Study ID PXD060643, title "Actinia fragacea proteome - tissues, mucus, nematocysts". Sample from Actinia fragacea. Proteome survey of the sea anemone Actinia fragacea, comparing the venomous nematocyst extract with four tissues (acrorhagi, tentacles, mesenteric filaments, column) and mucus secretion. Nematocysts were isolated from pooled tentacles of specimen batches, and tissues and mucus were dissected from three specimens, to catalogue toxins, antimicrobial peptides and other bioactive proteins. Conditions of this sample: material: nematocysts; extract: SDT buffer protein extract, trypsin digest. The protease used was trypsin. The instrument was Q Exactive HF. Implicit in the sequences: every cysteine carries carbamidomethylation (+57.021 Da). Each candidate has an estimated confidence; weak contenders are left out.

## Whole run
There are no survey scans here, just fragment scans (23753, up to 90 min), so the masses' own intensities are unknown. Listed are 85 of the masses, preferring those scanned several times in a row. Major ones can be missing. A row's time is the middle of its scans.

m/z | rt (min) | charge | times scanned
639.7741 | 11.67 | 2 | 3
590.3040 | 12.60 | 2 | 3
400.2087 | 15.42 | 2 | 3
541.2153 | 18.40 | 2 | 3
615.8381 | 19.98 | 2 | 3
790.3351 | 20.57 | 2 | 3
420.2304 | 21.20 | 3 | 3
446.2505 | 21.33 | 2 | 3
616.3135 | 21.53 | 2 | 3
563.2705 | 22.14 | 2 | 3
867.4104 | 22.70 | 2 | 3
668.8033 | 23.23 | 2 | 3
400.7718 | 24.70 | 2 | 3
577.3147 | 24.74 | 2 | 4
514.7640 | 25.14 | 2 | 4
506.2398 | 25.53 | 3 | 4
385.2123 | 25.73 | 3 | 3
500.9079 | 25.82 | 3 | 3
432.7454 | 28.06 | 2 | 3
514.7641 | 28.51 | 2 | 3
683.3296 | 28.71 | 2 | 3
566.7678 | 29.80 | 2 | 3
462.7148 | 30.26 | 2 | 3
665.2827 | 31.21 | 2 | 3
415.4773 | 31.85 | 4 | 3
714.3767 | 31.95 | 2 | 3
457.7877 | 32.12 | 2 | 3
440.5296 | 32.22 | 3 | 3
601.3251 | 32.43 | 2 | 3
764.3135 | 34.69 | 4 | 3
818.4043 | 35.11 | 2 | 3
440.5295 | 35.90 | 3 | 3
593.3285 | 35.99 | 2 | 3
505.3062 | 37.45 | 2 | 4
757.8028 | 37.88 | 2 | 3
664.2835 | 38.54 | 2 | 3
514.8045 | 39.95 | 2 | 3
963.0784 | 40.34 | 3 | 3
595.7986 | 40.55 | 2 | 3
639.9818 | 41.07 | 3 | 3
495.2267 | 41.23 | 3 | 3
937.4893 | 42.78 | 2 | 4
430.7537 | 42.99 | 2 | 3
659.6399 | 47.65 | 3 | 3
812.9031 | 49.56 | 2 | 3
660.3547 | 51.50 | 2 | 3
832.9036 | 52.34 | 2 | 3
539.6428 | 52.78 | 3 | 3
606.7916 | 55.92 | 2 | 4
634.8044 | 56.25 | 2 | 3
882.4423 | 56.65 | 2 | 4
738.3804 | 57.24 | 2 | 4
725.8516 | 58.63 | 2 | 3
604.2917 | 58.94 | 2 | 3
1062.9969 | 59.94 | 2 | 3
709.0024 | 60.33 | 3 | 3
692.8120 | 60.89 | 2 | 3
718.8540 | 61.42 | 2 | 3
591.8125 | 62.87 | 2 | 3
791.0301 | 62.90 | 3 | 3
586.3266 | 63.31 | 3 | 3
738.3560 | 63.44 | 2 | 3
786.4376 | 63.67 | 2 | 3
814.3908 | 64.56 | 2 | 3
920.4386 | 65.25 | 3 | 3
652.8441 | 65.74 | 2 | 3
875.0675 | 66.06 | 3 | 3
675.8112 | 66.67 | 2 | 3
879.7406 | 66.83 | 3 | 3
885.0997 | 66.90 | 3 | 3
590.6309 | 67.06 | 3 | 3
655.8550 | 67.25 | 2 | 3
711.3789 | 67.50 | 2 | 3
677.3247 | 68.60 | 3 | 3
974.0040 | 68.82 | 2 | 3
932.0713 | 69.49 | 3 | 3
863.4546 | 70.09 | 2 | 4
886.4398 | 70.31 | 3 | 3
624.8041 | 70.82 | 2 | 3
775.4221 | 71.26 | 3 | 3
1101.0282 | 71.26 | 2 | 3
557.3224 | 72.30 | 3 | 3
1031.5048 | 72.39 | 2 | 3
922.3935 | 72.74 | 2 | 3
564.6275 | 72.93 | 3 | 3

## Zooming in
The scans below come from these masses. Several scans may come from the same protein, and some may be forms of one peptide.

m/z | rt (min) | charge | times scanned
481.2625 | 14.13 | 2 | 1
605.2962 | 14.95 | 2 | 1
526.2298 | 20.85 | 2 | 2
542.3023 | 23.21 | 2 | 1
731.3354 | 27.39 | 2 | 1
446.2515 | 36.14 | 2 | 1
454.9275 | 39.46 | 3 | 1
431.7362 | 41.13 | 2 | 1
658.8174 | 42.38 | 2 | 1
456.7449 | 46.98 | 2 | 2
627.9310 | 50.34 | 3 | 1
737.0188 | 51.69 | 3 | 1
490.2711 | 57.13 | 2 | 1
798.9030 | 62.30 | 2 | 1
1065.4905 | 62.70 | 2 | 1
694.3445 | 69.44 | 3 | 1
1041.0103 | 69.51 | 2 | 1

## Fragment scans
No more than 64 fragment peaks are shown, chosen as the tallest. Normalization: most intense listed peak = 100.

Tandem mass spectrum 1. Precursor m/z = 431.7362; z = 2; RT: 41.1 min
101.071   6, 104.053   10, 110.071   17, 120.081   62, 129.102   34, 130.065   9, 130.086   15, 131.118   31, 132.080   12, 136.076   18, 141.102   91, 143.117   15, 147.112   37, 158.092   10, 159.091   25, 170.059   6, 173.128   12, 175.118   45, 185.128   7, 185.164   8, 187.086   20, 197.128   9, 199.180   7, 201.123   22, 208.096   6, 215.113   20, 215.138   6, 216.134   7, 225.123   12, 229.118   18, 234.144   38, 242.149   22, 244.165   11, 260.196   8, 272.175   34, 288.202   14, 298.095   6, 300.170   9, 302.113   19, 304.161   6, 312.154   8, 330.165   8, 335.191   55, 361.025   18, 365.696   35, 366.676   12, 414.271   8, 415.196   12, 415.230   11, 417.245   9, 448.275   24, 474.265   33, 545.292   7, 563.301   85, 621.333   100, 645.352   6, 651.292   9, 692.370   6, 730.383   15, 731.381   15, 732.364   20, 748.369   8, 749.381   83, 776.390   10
Peptide matches:
- LWDITSK, almost certain
Source protein: Echinoderm microtubule-associated protein-like 6 (LOC116305603, A0A6P8IWD2, Actinia tenebrosa)
Ions assigned: 129.10 [y1-18] | 130.09 [y1-17] | 147.11 [y1] | 159.09 [imm W] | 216.13 [y2-18] | 234.14 [y2] | 272.18 [a2] | 300.17 [b2] | 312.15 [internal DIT-18] | 330.17 [internal DIT] | 335.19 [y3] | 415.20 [b3] | 448.28 [y4] | 545.29 [y5-18] | 563.30 [y5] | 749.38 [y6]

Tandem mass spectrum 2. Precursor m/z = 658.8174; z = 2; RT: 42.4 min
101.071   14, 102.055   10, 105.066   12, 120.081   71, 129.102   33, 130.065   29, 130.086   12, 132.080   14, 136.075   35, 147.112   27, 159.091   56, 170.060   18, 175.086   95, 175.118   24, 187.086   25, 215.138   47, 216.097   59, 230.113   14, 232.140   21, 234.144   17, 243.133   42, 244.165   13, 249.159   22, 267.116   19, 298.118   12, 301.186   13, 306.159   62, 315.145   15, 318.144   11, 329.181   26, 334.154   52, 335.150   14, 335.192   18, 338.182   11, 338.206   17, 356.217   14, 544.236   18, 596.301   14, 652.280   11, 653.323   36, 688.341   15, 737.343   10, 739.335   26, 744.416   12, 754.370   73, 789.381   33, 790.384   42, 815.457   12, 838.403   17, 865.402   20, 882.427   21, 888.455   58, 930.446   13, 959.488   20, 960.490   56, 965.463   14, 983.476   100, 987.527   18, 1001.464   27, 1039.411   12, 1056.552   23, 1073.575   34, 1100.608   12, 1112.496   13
Peptide matches:
- FWTQTGGGFTSK, almost certain
Source protein: Echinoderm microtubule-associated protein-like 6 (LOC116305603, A0A6P8IWD2, Actinia tenebrosa)
Ions assigned: 101.07 [imm Q] | 120.08 [imm F] | 129.10 [y1-18] | 130.09 [y1-17] | 147.11 [y1] | 159.09 [imm W] | 216.10 [internal TGG] | 234.14 [y2] | 306.16 [a2] | 334.15 [b2] | 335.19 [y3] | 596.30 [y6] | 653.32 [y7] | 737.34 [y8-17] | 754.37 [y8] | 865.40 [y9-17] | 882.43 [y9] | 965.46 [y10-18] | 983.48 [y10]

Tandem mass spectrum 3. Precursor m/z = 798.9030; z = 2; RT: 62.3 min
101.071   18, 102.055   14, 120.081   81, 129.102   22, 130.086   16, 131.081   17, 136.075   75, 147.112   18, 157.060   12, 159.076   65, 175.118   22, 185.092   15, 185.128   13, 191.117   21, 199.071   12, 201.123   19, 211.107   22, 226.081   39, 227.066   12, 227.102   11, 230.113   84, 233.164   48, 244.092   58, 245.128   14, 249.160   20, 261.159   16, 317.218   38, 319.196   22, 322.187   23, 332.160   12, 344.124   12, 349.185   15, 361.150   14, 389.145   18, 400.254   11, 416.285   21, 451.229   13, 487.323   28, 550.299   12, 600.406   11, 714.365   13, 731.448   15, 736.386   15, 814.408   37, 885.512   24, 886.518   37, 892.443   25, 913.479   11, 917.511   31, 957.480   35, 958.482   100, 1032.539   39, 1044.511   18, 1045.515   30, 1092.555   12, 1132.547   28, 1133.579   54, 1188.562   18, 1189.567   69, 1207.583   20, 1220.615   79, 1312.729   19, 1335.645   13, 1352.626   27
Peptide matches:
- SAAFSTDGEMLAVGLK, almost certain
Source protein: Echinoderm microtubule-associated protein-like 6 (LOC116305603, A0A6P8IWD2, Actinia tenebrosa)
Ions assigned: 102.06 [imm E] | 120.08 [imm F] | 129.10 [y1-18] | 130.09 [y1-17] | 131.08 [a2] | 147.11 [y1] | 159.08 [b2] | 230.11 [b3] | 317.22 [y3] | 416.29 [y4] | 487.32 [y5] | 600.41 [y6] | 731.45 [y7] | 917.51 [y9] | 1032.54 [y10] | 1133.58 [y11] | 1220.62 [y12]
Probable second peptide in the scan: ENYGSSPFYVEFR, 2+, precursor 797.86. Ions: 175.12 [y1] | 244.09 [b2] | 322.19 [y2] | 451.23 [y3] | 550.30 [y4] | 957.48 [y7] | 1044.51 [y8] | 1188.56 [y10]

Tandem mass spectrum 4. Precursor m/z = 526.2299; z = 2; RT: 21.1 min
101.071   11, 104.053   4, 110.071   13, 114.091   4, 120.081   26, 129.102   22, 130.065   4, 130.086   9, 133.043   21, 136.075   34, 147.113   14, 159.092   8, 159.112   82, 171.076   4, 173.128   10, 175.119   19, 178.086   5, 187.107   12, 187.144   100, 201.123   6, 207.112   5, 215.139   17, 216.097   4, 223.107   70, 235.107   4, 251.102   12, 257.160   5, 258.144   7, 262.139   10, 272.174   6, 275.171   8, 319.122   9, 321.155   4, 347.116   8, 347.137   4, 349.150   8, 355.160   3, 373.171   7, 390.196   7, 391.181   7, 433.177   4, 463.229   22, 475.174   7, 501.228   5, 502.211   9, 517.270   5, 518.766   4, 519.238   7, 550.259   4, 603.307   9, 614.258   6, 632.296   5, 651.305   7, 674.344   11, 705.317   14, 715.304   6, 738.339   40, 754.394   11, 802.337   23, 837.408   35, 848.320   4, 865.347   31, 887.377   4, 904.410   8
Peptide matches:
- SVCWQEDK, almost certain
Source protein: Echinoderm microtubule-associated protein-like 6 (LOC116305603, A0A6P8IWD2, Actinia tenebrosa)
Ions assigned: 101.07 [imm Q] | 129.10 [y1-18] | 130.09 [y1-17] | 133.04 [imm C(cam)] | 147.11 [y1] | 159.09 [imm W] | 159.11 [a2] | 187.11 [b2] | 262.14 [y2] | 347.14 [b3] | 373.17 [y3-18] | 391.18 [y3] | 433.18 [y6(2+)] | 475.17 [internal CWQ] | 501.23 [y4-18] | 502.21 [y4-17] | 519.24 [y4] | 705.32 [y5] | 848.32 [y6-17] | 865.35 [y6]

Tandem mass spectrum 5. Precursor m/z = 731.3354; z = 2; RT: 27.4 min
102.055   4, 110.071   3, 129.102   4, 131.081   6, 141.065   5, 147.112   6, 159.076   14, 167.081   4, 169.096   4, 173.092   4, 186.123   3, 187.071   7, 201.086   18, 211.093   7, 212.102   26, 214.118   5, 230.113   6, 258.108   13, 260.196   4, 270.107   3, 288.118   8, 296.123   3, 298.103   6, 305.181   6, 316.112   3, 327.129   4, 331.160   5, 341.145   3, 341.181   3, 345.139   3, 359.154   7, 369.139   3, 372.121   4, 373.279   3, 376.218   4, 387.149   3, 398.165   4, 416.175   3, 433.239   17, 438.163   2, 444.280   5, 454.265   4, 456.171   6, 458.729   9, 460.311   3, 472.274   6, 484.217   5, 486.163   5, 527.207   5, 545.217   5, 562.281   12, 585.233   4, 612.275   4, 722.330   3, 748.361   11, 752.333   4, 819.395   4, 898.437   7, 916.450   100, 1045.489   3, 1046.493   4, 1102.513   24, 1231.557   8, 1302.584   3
Peptide matches: no peptide assigned
Some peaks fit a peptide that may have been co-isolated: ASAEGEPAWEGAGTK, 2+, precursor 730.84. Ions: 147.11 [y1] | 159.08 [b2] | 230.11 [b3] | 305.18 [y3] | 359.15 [b4] | 376.22 [y4] | 416.18 [b5] | 433.24 [y5] | 545.22 [b6] | 562.28 [y6] | 748.36 [y7] | 819.40 [y8] | 916.45 [y9] | 1045.49 [y10] | 1102.51 [y11] | 1231.56 [y12]

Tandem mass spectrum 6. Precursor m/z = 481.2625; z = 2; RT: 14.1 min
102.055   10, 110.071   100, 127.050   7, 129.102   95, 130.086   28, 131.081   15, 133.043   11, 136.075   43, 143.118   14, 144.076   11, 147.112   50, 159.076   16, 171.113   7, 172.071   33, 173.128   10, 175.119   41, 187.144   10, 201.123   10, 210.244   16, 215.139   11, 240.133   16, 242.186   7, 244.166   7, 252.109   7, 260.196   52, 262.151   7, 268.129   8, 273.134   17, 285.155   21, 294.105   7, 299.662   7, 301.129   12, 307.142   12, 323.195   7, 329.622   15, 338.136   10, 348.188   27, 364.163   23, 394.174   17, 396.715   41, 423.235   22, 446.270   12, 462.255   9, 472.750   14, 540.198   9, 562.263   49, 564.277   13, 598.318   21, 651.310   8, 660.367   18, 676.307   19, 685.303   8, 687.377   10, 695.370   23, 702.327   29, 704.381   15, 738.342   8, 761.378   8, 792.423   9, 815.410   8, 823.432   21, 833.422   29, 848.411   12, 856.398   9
Peptide matches:
- KEEISDLK, almost certain
Source protein: Echinoderm microtubule-associated protein-like 6 (LOC116305603, A0A6P8IWD2, Actinia tenebrosa)
Ions assigned: 102.06 [imm E] | 129.10 [y1-18] | 130.09 [y1-17] | 147.11 [y1] | 240.13 [b2-18] | 242.19 [y2-18] | 260.20 [y2] | 462.26 [y4] | 472.75 [precursor-17(2+)] | 685.30 [b6-17] | 702.33 [b6] | 704.38 [y6] | 815.41 [b7] | 833.42 [y7]

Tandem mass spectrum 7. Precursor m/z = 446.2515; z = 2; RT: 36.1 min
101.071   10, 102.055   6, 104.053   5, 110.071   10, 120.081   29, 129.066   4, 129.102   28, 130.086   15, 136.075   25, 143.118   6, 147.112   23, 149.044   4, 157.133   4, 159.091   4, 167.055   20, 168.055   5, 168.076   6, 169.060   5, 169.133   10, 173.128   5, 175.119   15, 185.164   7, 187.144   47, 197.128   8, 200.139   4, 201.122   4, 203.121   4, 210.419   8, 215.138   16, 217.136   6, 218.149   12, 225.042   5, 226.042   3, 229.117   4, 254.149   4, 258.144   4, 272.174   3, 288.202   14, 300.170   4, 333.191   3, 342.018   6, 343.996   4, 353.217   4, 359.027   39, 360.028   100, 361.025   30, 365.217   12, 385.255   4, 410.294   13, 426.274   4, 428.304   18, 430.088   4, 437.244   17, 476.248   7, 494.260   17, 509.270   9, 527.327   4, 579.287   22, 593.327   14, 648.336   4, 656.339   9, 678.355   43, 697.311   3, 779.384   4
Peptide matches:
- QGLVEFAK, almost certain
Source protein: Bifunctional purine biosynthesis protein ATIC (LOC116304669, A0A6P8ITK9, Actinia tenebrosa)
Ions assigned: 101.07 [a1] | 102.06 [imm E] | 120.08 [imm F] | 129.10 [y1-18] | 130.09 [y1-17] | 147.11 [y1] | 168.08 [b2-18] | 169.06 [b2-17] | 200.14 [y2-18] | 201.12 [y2-17] | 218.15 [y2] | 365.22 [y3] | 437.24 [precursor-18(2+)] | 476.25 [y4-18] | 494.26 [y4] | 509.27 [b5-18] | 593.33 [y5] | 656.34 [b6-18]

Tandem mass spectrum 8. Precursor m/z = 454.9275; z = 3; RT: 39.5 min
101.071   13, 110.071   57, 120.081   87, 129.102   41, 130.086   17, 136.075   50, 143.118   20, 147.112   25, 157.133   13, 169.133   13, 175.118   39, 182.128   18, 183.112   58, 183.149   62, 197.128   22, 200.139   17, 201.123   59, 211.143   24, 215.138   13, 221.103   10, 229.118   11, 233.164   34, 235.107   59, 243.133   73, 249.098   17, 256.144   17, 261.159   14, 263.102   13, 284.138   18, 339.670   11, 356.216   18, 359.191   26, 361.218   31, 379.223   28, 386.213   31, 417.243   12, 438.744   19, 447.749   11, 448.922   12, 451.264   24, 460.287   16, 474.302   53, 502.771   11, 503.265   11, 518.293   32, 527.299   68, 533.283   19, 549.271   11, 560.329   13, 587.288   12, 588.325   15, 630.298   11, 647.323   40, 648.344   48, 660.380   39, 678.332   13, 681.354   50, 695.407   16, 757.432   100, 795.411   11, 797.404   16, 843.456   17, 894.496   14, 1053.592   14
Peptide matches:
- QVLQHPWIVSR, almost certain
Source protein: Ribosomal protein S6 kinase (LOC116305820, A0A6P8IWA5, Actinia tenebrosa)
Ions assigned: 101.07 [a1] | 110.07 [imm H] | 175.12 [y1] | 200.14 [a2] | 361.22 [y3] | 379.22 [y6(2+)] | 438.74 [y7-18(2+)] | 447.75 [y7(2+)] | 448.92 [precursor-18(3+)] | 451.26 [b4-18] | 474.30 [y4] | 502.77 [y8-18(2+)] | 503.27 [y8-17(2+)] | 588.33 [b5-18] | 660.38 [y5] | 757.43 [y6] | 894.50 [y7]

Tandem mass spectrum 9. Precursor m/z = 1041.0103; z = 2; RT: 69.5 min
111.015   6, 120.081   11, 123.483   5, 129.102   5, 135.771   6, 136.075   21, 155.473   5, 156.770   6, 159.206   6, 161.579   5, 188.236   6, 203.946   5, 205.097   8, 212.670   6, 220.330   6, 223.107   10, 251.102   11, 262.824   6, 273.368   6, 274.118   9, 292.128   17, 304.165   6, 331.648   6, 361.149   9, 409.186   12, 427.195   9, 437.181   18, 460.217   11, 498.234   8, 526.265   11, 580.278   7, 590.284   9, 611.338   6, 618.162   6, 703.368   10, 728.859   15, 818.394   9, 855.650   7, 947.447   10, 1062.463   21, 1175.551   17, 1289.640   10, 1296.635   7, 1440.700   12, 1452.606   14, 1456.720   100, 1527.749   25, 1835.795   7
Peptide matches:
- GFSYVAPALLDEDLNSNQK, almost certain
Source protein: Ribosomal protein S6 kinase (LOC116305820, A0A6P8IWA5, Actinia tenebrosa)
Ions assigned: 120.08 [imm F] | 129.10 [y1-18] | 136.08 [imm Y] | 205.10 [b2] | 223.11 [internal SY-28] | 251.10 [internal SY] | 274.12 [b3-18] | 292.13 [b3] | 437.18 [b4-18] | 590.28 [y5] | 703.37 [y6] | 728.86 [y13(2+)] | 818.39 [y7] | 947.45 [y8] | 1062.46 [y9] | 1175.55 [y10] | 1456.72 [y13] | 1527.75 [y14]

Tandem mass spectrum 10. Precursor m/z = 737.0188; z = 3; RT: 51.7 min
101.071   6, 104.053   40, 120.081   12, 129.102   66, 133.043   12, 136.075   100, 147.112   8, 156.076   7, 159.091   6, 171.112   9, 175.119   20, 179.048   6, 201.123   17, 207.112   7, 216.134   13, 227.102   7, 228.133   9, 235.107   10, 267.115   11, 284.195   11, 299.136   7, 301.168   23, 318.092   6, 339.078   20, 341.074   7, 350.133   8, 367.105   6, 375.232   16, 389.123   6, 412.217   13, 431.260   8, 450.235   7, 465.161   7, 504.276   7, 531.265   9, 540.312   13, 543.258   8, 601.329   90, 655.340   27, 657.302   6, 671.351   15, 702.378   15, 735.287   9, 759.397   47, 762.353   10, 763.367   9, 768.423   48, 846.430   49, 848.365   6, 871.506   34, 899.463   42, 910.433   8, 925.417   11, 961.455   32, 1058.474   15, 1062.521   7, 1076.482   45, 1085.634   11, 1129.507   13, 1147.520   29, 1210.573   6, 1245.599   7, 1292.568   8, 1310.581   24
Peptide matches:
- DLKPSNIMYADDSGTPESLR, almost certain
Source protein: Ribosomal protein S6 kinase (LOC116305820, A0A6P8IWA5, Actinia tenebrosa)
Ions assigned: 104.05 [imm M] | 136.08 [imm Y] | 175.12 [y1] | 201.12 [a2] | 207.11 [internal YA-28] | 227.10 [internal PE] | 228.13 [internal NI] | 235.11 [internal YA] | 299.14 [internal PSN] | 301.17 [y5(2+)] | 318.09 [internal DDS] | 350.13 [internal YAD] | 375.23 [y3] | 412.22 [internal PSNI] | 450.24 [b8(2+)] | 465.16 [internal YADD] | 504.28 [y4] | 543.26 [internal PSNIM] | 601.33 [y5] | 655.34 [b6] | 702.38 [y6] | 759.40 [y7] | 768.42 [b7] | 846.43 [y8] | 899.46 [b8] | 961.46 [y9] | 1058.47 [y10-18] | 1062.52 [b9] | 1076.48 [y10] | 1129.51 [y11-18] | 1147.52 [y11] | 1292.57 [y12-18] | 1310.58 [y12]

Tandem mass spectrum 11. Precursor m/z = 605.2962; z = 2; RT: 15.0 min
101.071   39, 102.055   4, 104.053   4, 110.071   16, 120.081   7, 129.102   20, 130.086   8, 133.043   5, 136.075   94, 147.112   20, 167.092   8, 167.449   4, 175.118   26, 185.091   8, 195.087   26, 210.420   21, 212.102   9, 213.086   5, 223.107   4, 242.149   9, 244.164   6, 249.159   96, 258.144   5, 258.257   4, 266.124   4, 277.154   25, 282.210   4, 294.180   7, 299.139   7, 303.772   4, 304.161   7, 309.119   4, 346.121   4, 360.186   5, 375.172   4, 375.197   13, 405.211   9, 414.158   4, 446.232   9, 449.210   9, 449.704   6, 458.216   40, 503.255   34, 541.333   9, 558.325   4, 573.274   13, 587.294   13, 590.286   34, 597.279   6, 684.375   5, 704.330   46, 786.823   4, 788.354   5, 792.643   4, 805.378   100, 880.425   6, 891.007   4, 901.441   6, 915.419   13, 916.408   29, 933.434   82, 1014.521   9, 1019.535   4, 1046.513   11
Peptide matches:
- YLQTNSGAAER, almost certain
Source protein: Echinoderm microtubule-associated protein-like 6 (LOC116305603, A0A6P8IWD2, Actinia tenebrosa)
Ions assigned: 101.07 [imm Q] | 102.06 [imm E] | 136.08 [imm Y] | 175.12 [y1] | 242.15 [internal LQ] | 249.16 [a2] | 277.15 [b2] | 304.16 [y2] | 375.20 [y3] | 405.21 [b3] | 446.23 [y4] | 458.22 [y9-18(2+)] | 503.26 [y5] | 590.29 [y6] | 704.33 [y7] | 788.35 [y8-17] | 805.38 [y8] | 915.42 [y9-18] | 916.41 [y9-17] | 933.43 [y9] | 1046.51 [y10]

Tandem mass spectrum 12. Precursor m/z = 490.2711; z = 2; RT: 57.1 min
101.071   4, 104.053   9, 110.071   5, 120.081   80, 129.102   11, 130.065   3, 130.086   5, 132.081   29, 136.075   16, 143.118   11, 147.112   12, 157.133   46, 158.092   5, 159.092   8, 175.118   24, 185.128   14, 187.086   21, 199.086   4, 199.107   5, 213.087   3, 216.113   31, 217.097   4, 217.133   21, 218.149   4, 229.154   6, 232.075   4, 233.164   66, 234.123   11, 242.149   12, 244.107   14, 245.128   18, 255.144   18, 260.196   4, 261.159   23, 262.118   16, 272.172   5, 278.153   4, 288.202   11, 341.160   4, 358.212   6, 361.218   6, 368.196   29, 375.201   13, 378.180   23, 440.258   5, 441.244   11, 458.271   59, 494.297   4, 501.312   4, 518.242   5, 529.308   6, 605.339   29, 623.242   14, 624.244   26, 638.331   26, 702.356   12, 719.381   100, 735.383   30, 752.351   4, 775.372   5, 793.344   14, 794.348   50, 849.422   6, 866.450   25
Peptide matches:
- LFNFPSVR, almost certain
Source protein: Echinoderm microtubule-associated protein-like 6 (LOC116305603, A0A6P8IWD2, Actinia tenebrosa)
Ions assigned: 120.08 [imm F] | 158.09 [y1-17] | 175.12 [y1] | 217.13 [internal FP-28] | 233.16 [a2] | 234.12 [internal FN-28] | 245.13 [internal FP] | 261.16 [b2] | 262.12 [internal FN] | 361.22 [y3] | 375.20 [b3] | 440.26 [y4-18] | 441.24 [y4-17] | 458.27 [y4] | 605.34 [y5] | 702.36 [y6-17] | 719.38 [y6] | 849.42 [y7-17] | 866.45 [y7]

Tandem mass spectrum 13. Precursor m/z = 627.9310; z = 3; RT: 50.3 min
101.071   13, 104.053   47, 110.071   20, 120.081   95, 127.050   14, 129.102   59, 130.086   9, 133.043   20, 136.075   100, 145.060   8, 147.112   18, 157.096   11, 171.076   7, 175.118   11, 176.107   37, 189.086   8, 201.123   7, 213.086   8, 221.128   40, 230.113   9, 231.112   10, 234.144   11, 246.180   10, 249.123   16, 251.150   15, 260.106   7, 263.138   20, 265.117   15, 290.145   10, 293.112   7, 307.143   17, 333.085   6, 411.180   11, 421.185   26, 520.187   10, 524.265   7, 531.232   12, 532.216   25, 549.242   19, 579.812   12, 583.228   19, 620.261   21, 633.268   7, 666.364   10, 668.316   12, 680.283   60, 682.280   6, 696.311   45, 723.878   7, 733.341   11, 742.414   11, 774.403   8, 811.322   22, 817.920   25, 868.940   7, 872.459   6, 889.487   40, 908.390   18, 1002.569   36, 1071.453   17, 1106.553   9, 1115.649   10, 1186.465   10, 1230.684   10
Peptide matches:
- GDCIHLPDYMMQNCK, almost certain
Source protein: Uncharacterized protein LOC116291117 (LOC116291117, A0A6P8HCD2, Actinia tenebrosa)
Ions assigned: 101.07 [imm Q] | 104.05 [imm M] | 110.07 [imm H] | 129.10 [y1-18] | 130.09 [y1-17] | 133.04 [imm C(cam)] | 136.08 [imm Y] | 145.06 [a2] | 147.11 [y1] | 307.14 [y2] | 333.09 [b3] | 411.18 [internal CIH] | 421.19 [y3] | 524.27 [internal CIHL] | 531.23 [y4-18] | 532.22 [y4-17] | 549.24 [y4] | 583.23 [b5] | 668.32 [a6] | 680.28 [y5] | 696.31 [b6] | 811.32 [y6] | 908.39 [b8] | 1071.45 [b9] | 1186.47 [y9]

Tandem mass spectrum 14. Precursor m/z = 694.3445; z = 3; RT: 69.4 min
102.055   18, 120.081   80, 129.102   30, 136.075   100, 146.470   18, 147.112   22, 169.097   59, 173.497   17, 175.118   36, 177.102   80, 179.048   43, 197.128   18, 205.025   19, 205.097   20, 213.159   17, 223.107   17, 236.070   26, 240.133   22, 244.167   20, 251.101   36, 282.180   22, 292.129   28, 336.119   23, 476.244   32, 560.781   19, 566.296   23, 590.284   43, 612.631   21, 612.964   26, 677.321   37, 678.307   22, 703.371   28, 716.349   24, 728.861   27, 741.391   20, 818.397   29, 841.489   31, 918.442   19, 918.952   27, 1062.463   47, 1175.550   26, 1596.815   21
The same neutral mass as scan 9, in a different charge state and at about the same time. The peaks in common include scan 9's b2, b3, y5, y6, y7, y9, y10 and y13(2+).
Peptide matches:
- GFSYVAPALLDEDLNSNQK, almost certain
Source protein: Ribosomal protein S6 kinase (LOC116305820, A0A6P8IWA5, Actinia tenebrosa)
Ions assigned: 102.06 [imm E] | 120.08 [imm F] | 129.10 [y1-18] | 136.08 [imm Y] | 147.11 [y1] | 169.10 [internal AP] | 177.10 [a2] | 205.10 [b2] | 223.11 [internal SY-28] | 240.13 [internal APA] | 251.10 [internal SY] | 282.18 [internal PAL] | 292.13 [b3] | 476.24 [y4] | 590.28 [y5] | 703.37 [y6] | 728.86 [y13(2+)] | 818.40 [y7] | 1062.46 [y9] | 1175.55 [y10]

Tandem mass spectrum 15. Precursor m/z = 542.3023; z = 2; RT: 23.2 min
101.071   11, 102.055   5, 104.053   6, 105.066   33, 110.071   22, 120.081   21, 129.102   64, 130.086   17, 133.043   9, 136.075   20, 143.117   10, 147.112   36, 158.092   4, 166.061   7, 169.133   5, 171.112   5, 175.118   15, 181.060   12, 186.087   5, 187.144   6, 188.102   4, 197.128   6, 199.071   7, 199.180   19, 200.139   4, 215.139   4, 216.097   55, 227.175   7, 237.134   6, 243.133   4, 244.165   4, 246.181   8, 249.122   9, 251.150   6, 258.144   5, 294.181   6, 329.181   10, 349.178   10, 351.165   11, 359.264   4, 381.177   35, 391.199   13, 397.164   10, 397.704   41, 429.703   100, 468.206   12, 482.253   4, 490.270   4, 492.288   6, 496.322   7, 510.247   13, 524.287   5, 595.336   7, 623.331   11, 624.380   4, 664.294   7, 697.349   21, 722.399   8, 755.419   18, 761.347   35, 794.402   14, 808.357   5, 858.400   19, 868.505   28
Peptide matches:
- SQLMQHIVK, almost certain
Source protein: S-adenosylmethionine synthase (LOC116303935, A0A6P8IT12, Actinia tenebrosa)
Ions assigned: 101.07 [imm Q] | 104.05 [imm M] | 110.07 [imm H] | 129.10 [y1-18] | 130.09 [y1-17] | 147.11 [y1] | 188.10 [a2] | 199.07 [b2-17] | 216.10 [b2] | 246.18 [y2] | 329.18 [b3] | 359.26 [y3] | 397.16 [internal MQH] | 490.27 [y8-17(2+)] | 496.32 [y4] | 510.25 [internal LMQH] | 624.38 [y5] | 755.42 [y6] | 868.51 [y7]

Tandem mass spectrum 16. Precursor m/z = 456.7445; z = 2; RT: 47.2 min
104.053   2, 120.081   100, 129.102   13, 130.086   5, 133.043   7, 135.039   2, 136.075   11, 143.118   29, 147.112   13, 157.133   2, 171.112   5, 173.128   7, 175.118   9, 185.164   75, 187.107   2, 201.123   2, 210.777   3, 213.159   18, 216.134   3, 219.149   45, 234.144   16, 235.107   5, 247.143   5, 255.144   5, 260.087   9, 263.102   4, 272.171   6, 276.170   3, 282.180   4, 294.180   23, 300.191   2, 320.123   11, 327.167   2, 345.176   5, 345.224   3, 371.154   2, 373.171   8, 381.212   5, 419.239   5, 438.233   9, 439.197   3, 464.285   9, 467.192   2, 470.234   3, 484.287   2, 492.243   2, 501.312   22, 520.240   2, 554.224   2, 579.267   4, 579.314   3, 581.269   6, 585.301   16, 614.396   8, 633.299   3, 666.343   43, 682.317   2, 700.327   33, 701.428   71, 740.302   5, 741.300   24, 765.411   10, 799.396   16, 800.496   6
Peptide matches:
- IVDFGFSK, almost certain
Source protein: Ribosomal protein S6 kinase (LOC116305820, A0A6P8IWA5, Actinia tenebrosa)
Ions assigned: 120.08 [imm F] | 129.10 [y1-18] | 130.09 [y1-17] | 147.11 [y1] | 185.16 [a2] | 213.16 [b2] | 216.13 [y2-18] | 234.14 [y2] | 235.11 [internal FS] | 263.10 [internal DF] | 300.19 [a3] | 320.12 [internal DFG] | 381.21 [y3] | 438.23 [y4] | 439.20 [internal FGFS] | 467.19 [internal DFGF] | 585.30 [y5] | 682.32 [y6-18] | 700.33 [y6] | 799.40 [y7]
Probable second peptide in the scan: FVSDGLFK, 2+, precursor 456.75. Ions: 247.14 [b2] | 294.18 [y2] | 464.29 [y4] | 579.31 [y5] | 666.34 [y6] | 765.41 [y7]

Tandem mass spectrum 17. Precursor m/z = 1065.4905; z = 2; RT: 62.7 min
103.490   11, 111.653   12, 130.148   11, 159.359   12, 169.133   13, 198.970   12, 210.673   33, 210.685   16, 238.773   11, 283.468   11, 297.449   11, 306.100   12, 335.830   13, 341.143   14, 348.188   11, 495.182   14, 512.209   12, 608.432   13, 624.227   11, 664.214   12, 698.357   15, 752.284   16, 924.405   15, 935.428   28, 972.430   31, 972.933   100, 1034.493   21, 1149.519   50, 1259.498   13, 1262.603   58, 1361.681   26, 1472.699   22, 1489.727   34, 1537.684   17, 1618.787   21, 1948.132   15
Peptide matches:
- NGPNEEGAVIDVTDELENSK, highly likely
Source protein: Ribosomal protein S6 kinase (LOC116305820, A0A6P8IWA5, Actinia tenebrosa)
Ions assigned: 341.14 [internal PNE] | 348.19 [y3] | 495.18 [b5-17] | 512.21 [b5] | 624.23 [b6-17] | 752.28 [b8-17] | 935.43 [y8] | 1034.49 [y9] | 1149.52 [y10] | 1262.60 [y11] | 1361.68 [y12] | 1472.70 [y14-17] | 1489.73 [y14] | 1618.79 [y15]

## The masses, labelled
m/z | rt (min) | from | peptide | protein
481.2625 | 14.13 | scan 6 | KEEISDLK | Echinoderm microtubule-associated protein-like 6 (A0A6P8IWD2)
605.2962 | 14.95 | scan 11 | YLQTNSGAAER | Echinoderm microtubule-associated protein-like 6 (A0A6P8IWD2)
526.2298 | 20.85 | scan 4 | SVCWQEDK | Echinoderm microtubule-associated protein-like 6 (A0A6P8IWD2)
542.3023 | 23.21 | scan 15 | SQLMQHIVK | S-adenosylmethionine synthase (A0A6P8IT12)
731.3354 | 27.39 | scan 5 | unassigned | -
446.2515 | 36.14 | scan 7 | QGLVEFAK | Bifunctional purine biosynthesis protein ATIC (A0A6P8ITK9)
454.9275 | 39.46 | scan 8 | QVLQHPWIVSR | Ribosomal protein S6 kinase (A0A6P8IWA5)
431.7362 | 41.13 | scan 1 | LWDITSK | Echinoderm microtubule-associated protein-like 6 (A0A6P8IWD2)
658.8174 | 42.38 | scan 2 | FWTQTGGGFTSK | Echinoderm microtubule-associated protein-like 6 (A0A6P8IWD2)
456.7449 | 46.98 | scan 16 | IVDFGFSK | Ribosomal protein S6 kinase (A0A6P8IWA5)
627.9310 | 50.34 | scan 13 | GDCIHLPDYMMQNCK | Uncharacterized protein LOC116291117 (A0A6P8HCD2)
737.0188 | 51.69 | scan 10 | DLKPSNIMYADDSGTPESLR | Ribosomal protein S6 kinase (A0A6P8IWA5)
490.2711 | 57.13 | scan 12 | LFNFPSVR | Echinoderm microtubule-associated protein-like 6 (A0A6P8IWD2)
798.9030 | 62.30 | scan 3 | SAAFSTDGEMLAVGLK | Echinoderm microtubule-associated protein-like 6 (A0A6P8IWD2)
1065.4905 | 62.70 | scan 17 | NGPNEEGAVIDVTDELENSK | Ribosomal protein S6 kinase (A0A6P8IWA5)
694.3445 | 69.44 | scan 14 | GFSYVAPALLDEDLNSNQK | Ribosomal protein S6 kinase (A0A6P8IWA5)
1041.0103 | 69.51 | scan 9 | GFSYVAPALLDEDLNSNQK | Ribosomal protein S6 kinase (A0A6P8IWA5)

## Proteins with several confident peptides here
- Scans 1, 2, 3, 4, 6, 11 and 12: 7 peptides of Echinoderm microtubule-associated protein-like 6 (LOC116305603, A0A6P8IWD2, Actinia tenebrosa). These scans cover residues 288-295, 465-475, 544-551, 847-858, 1086-1093, 1729-1735 and 1749-1764 of its 1974 residues.
- Scans 8, 9, 10, 14, 16 and 17: 5 peptides of Ribosomal protein S6 kinase (LOC116305820, A0A6P8IWA5, Actinia tenebrosa). These scans cover residues 31-50, 375-393, 537-564 and 670-680 of its 737 residues.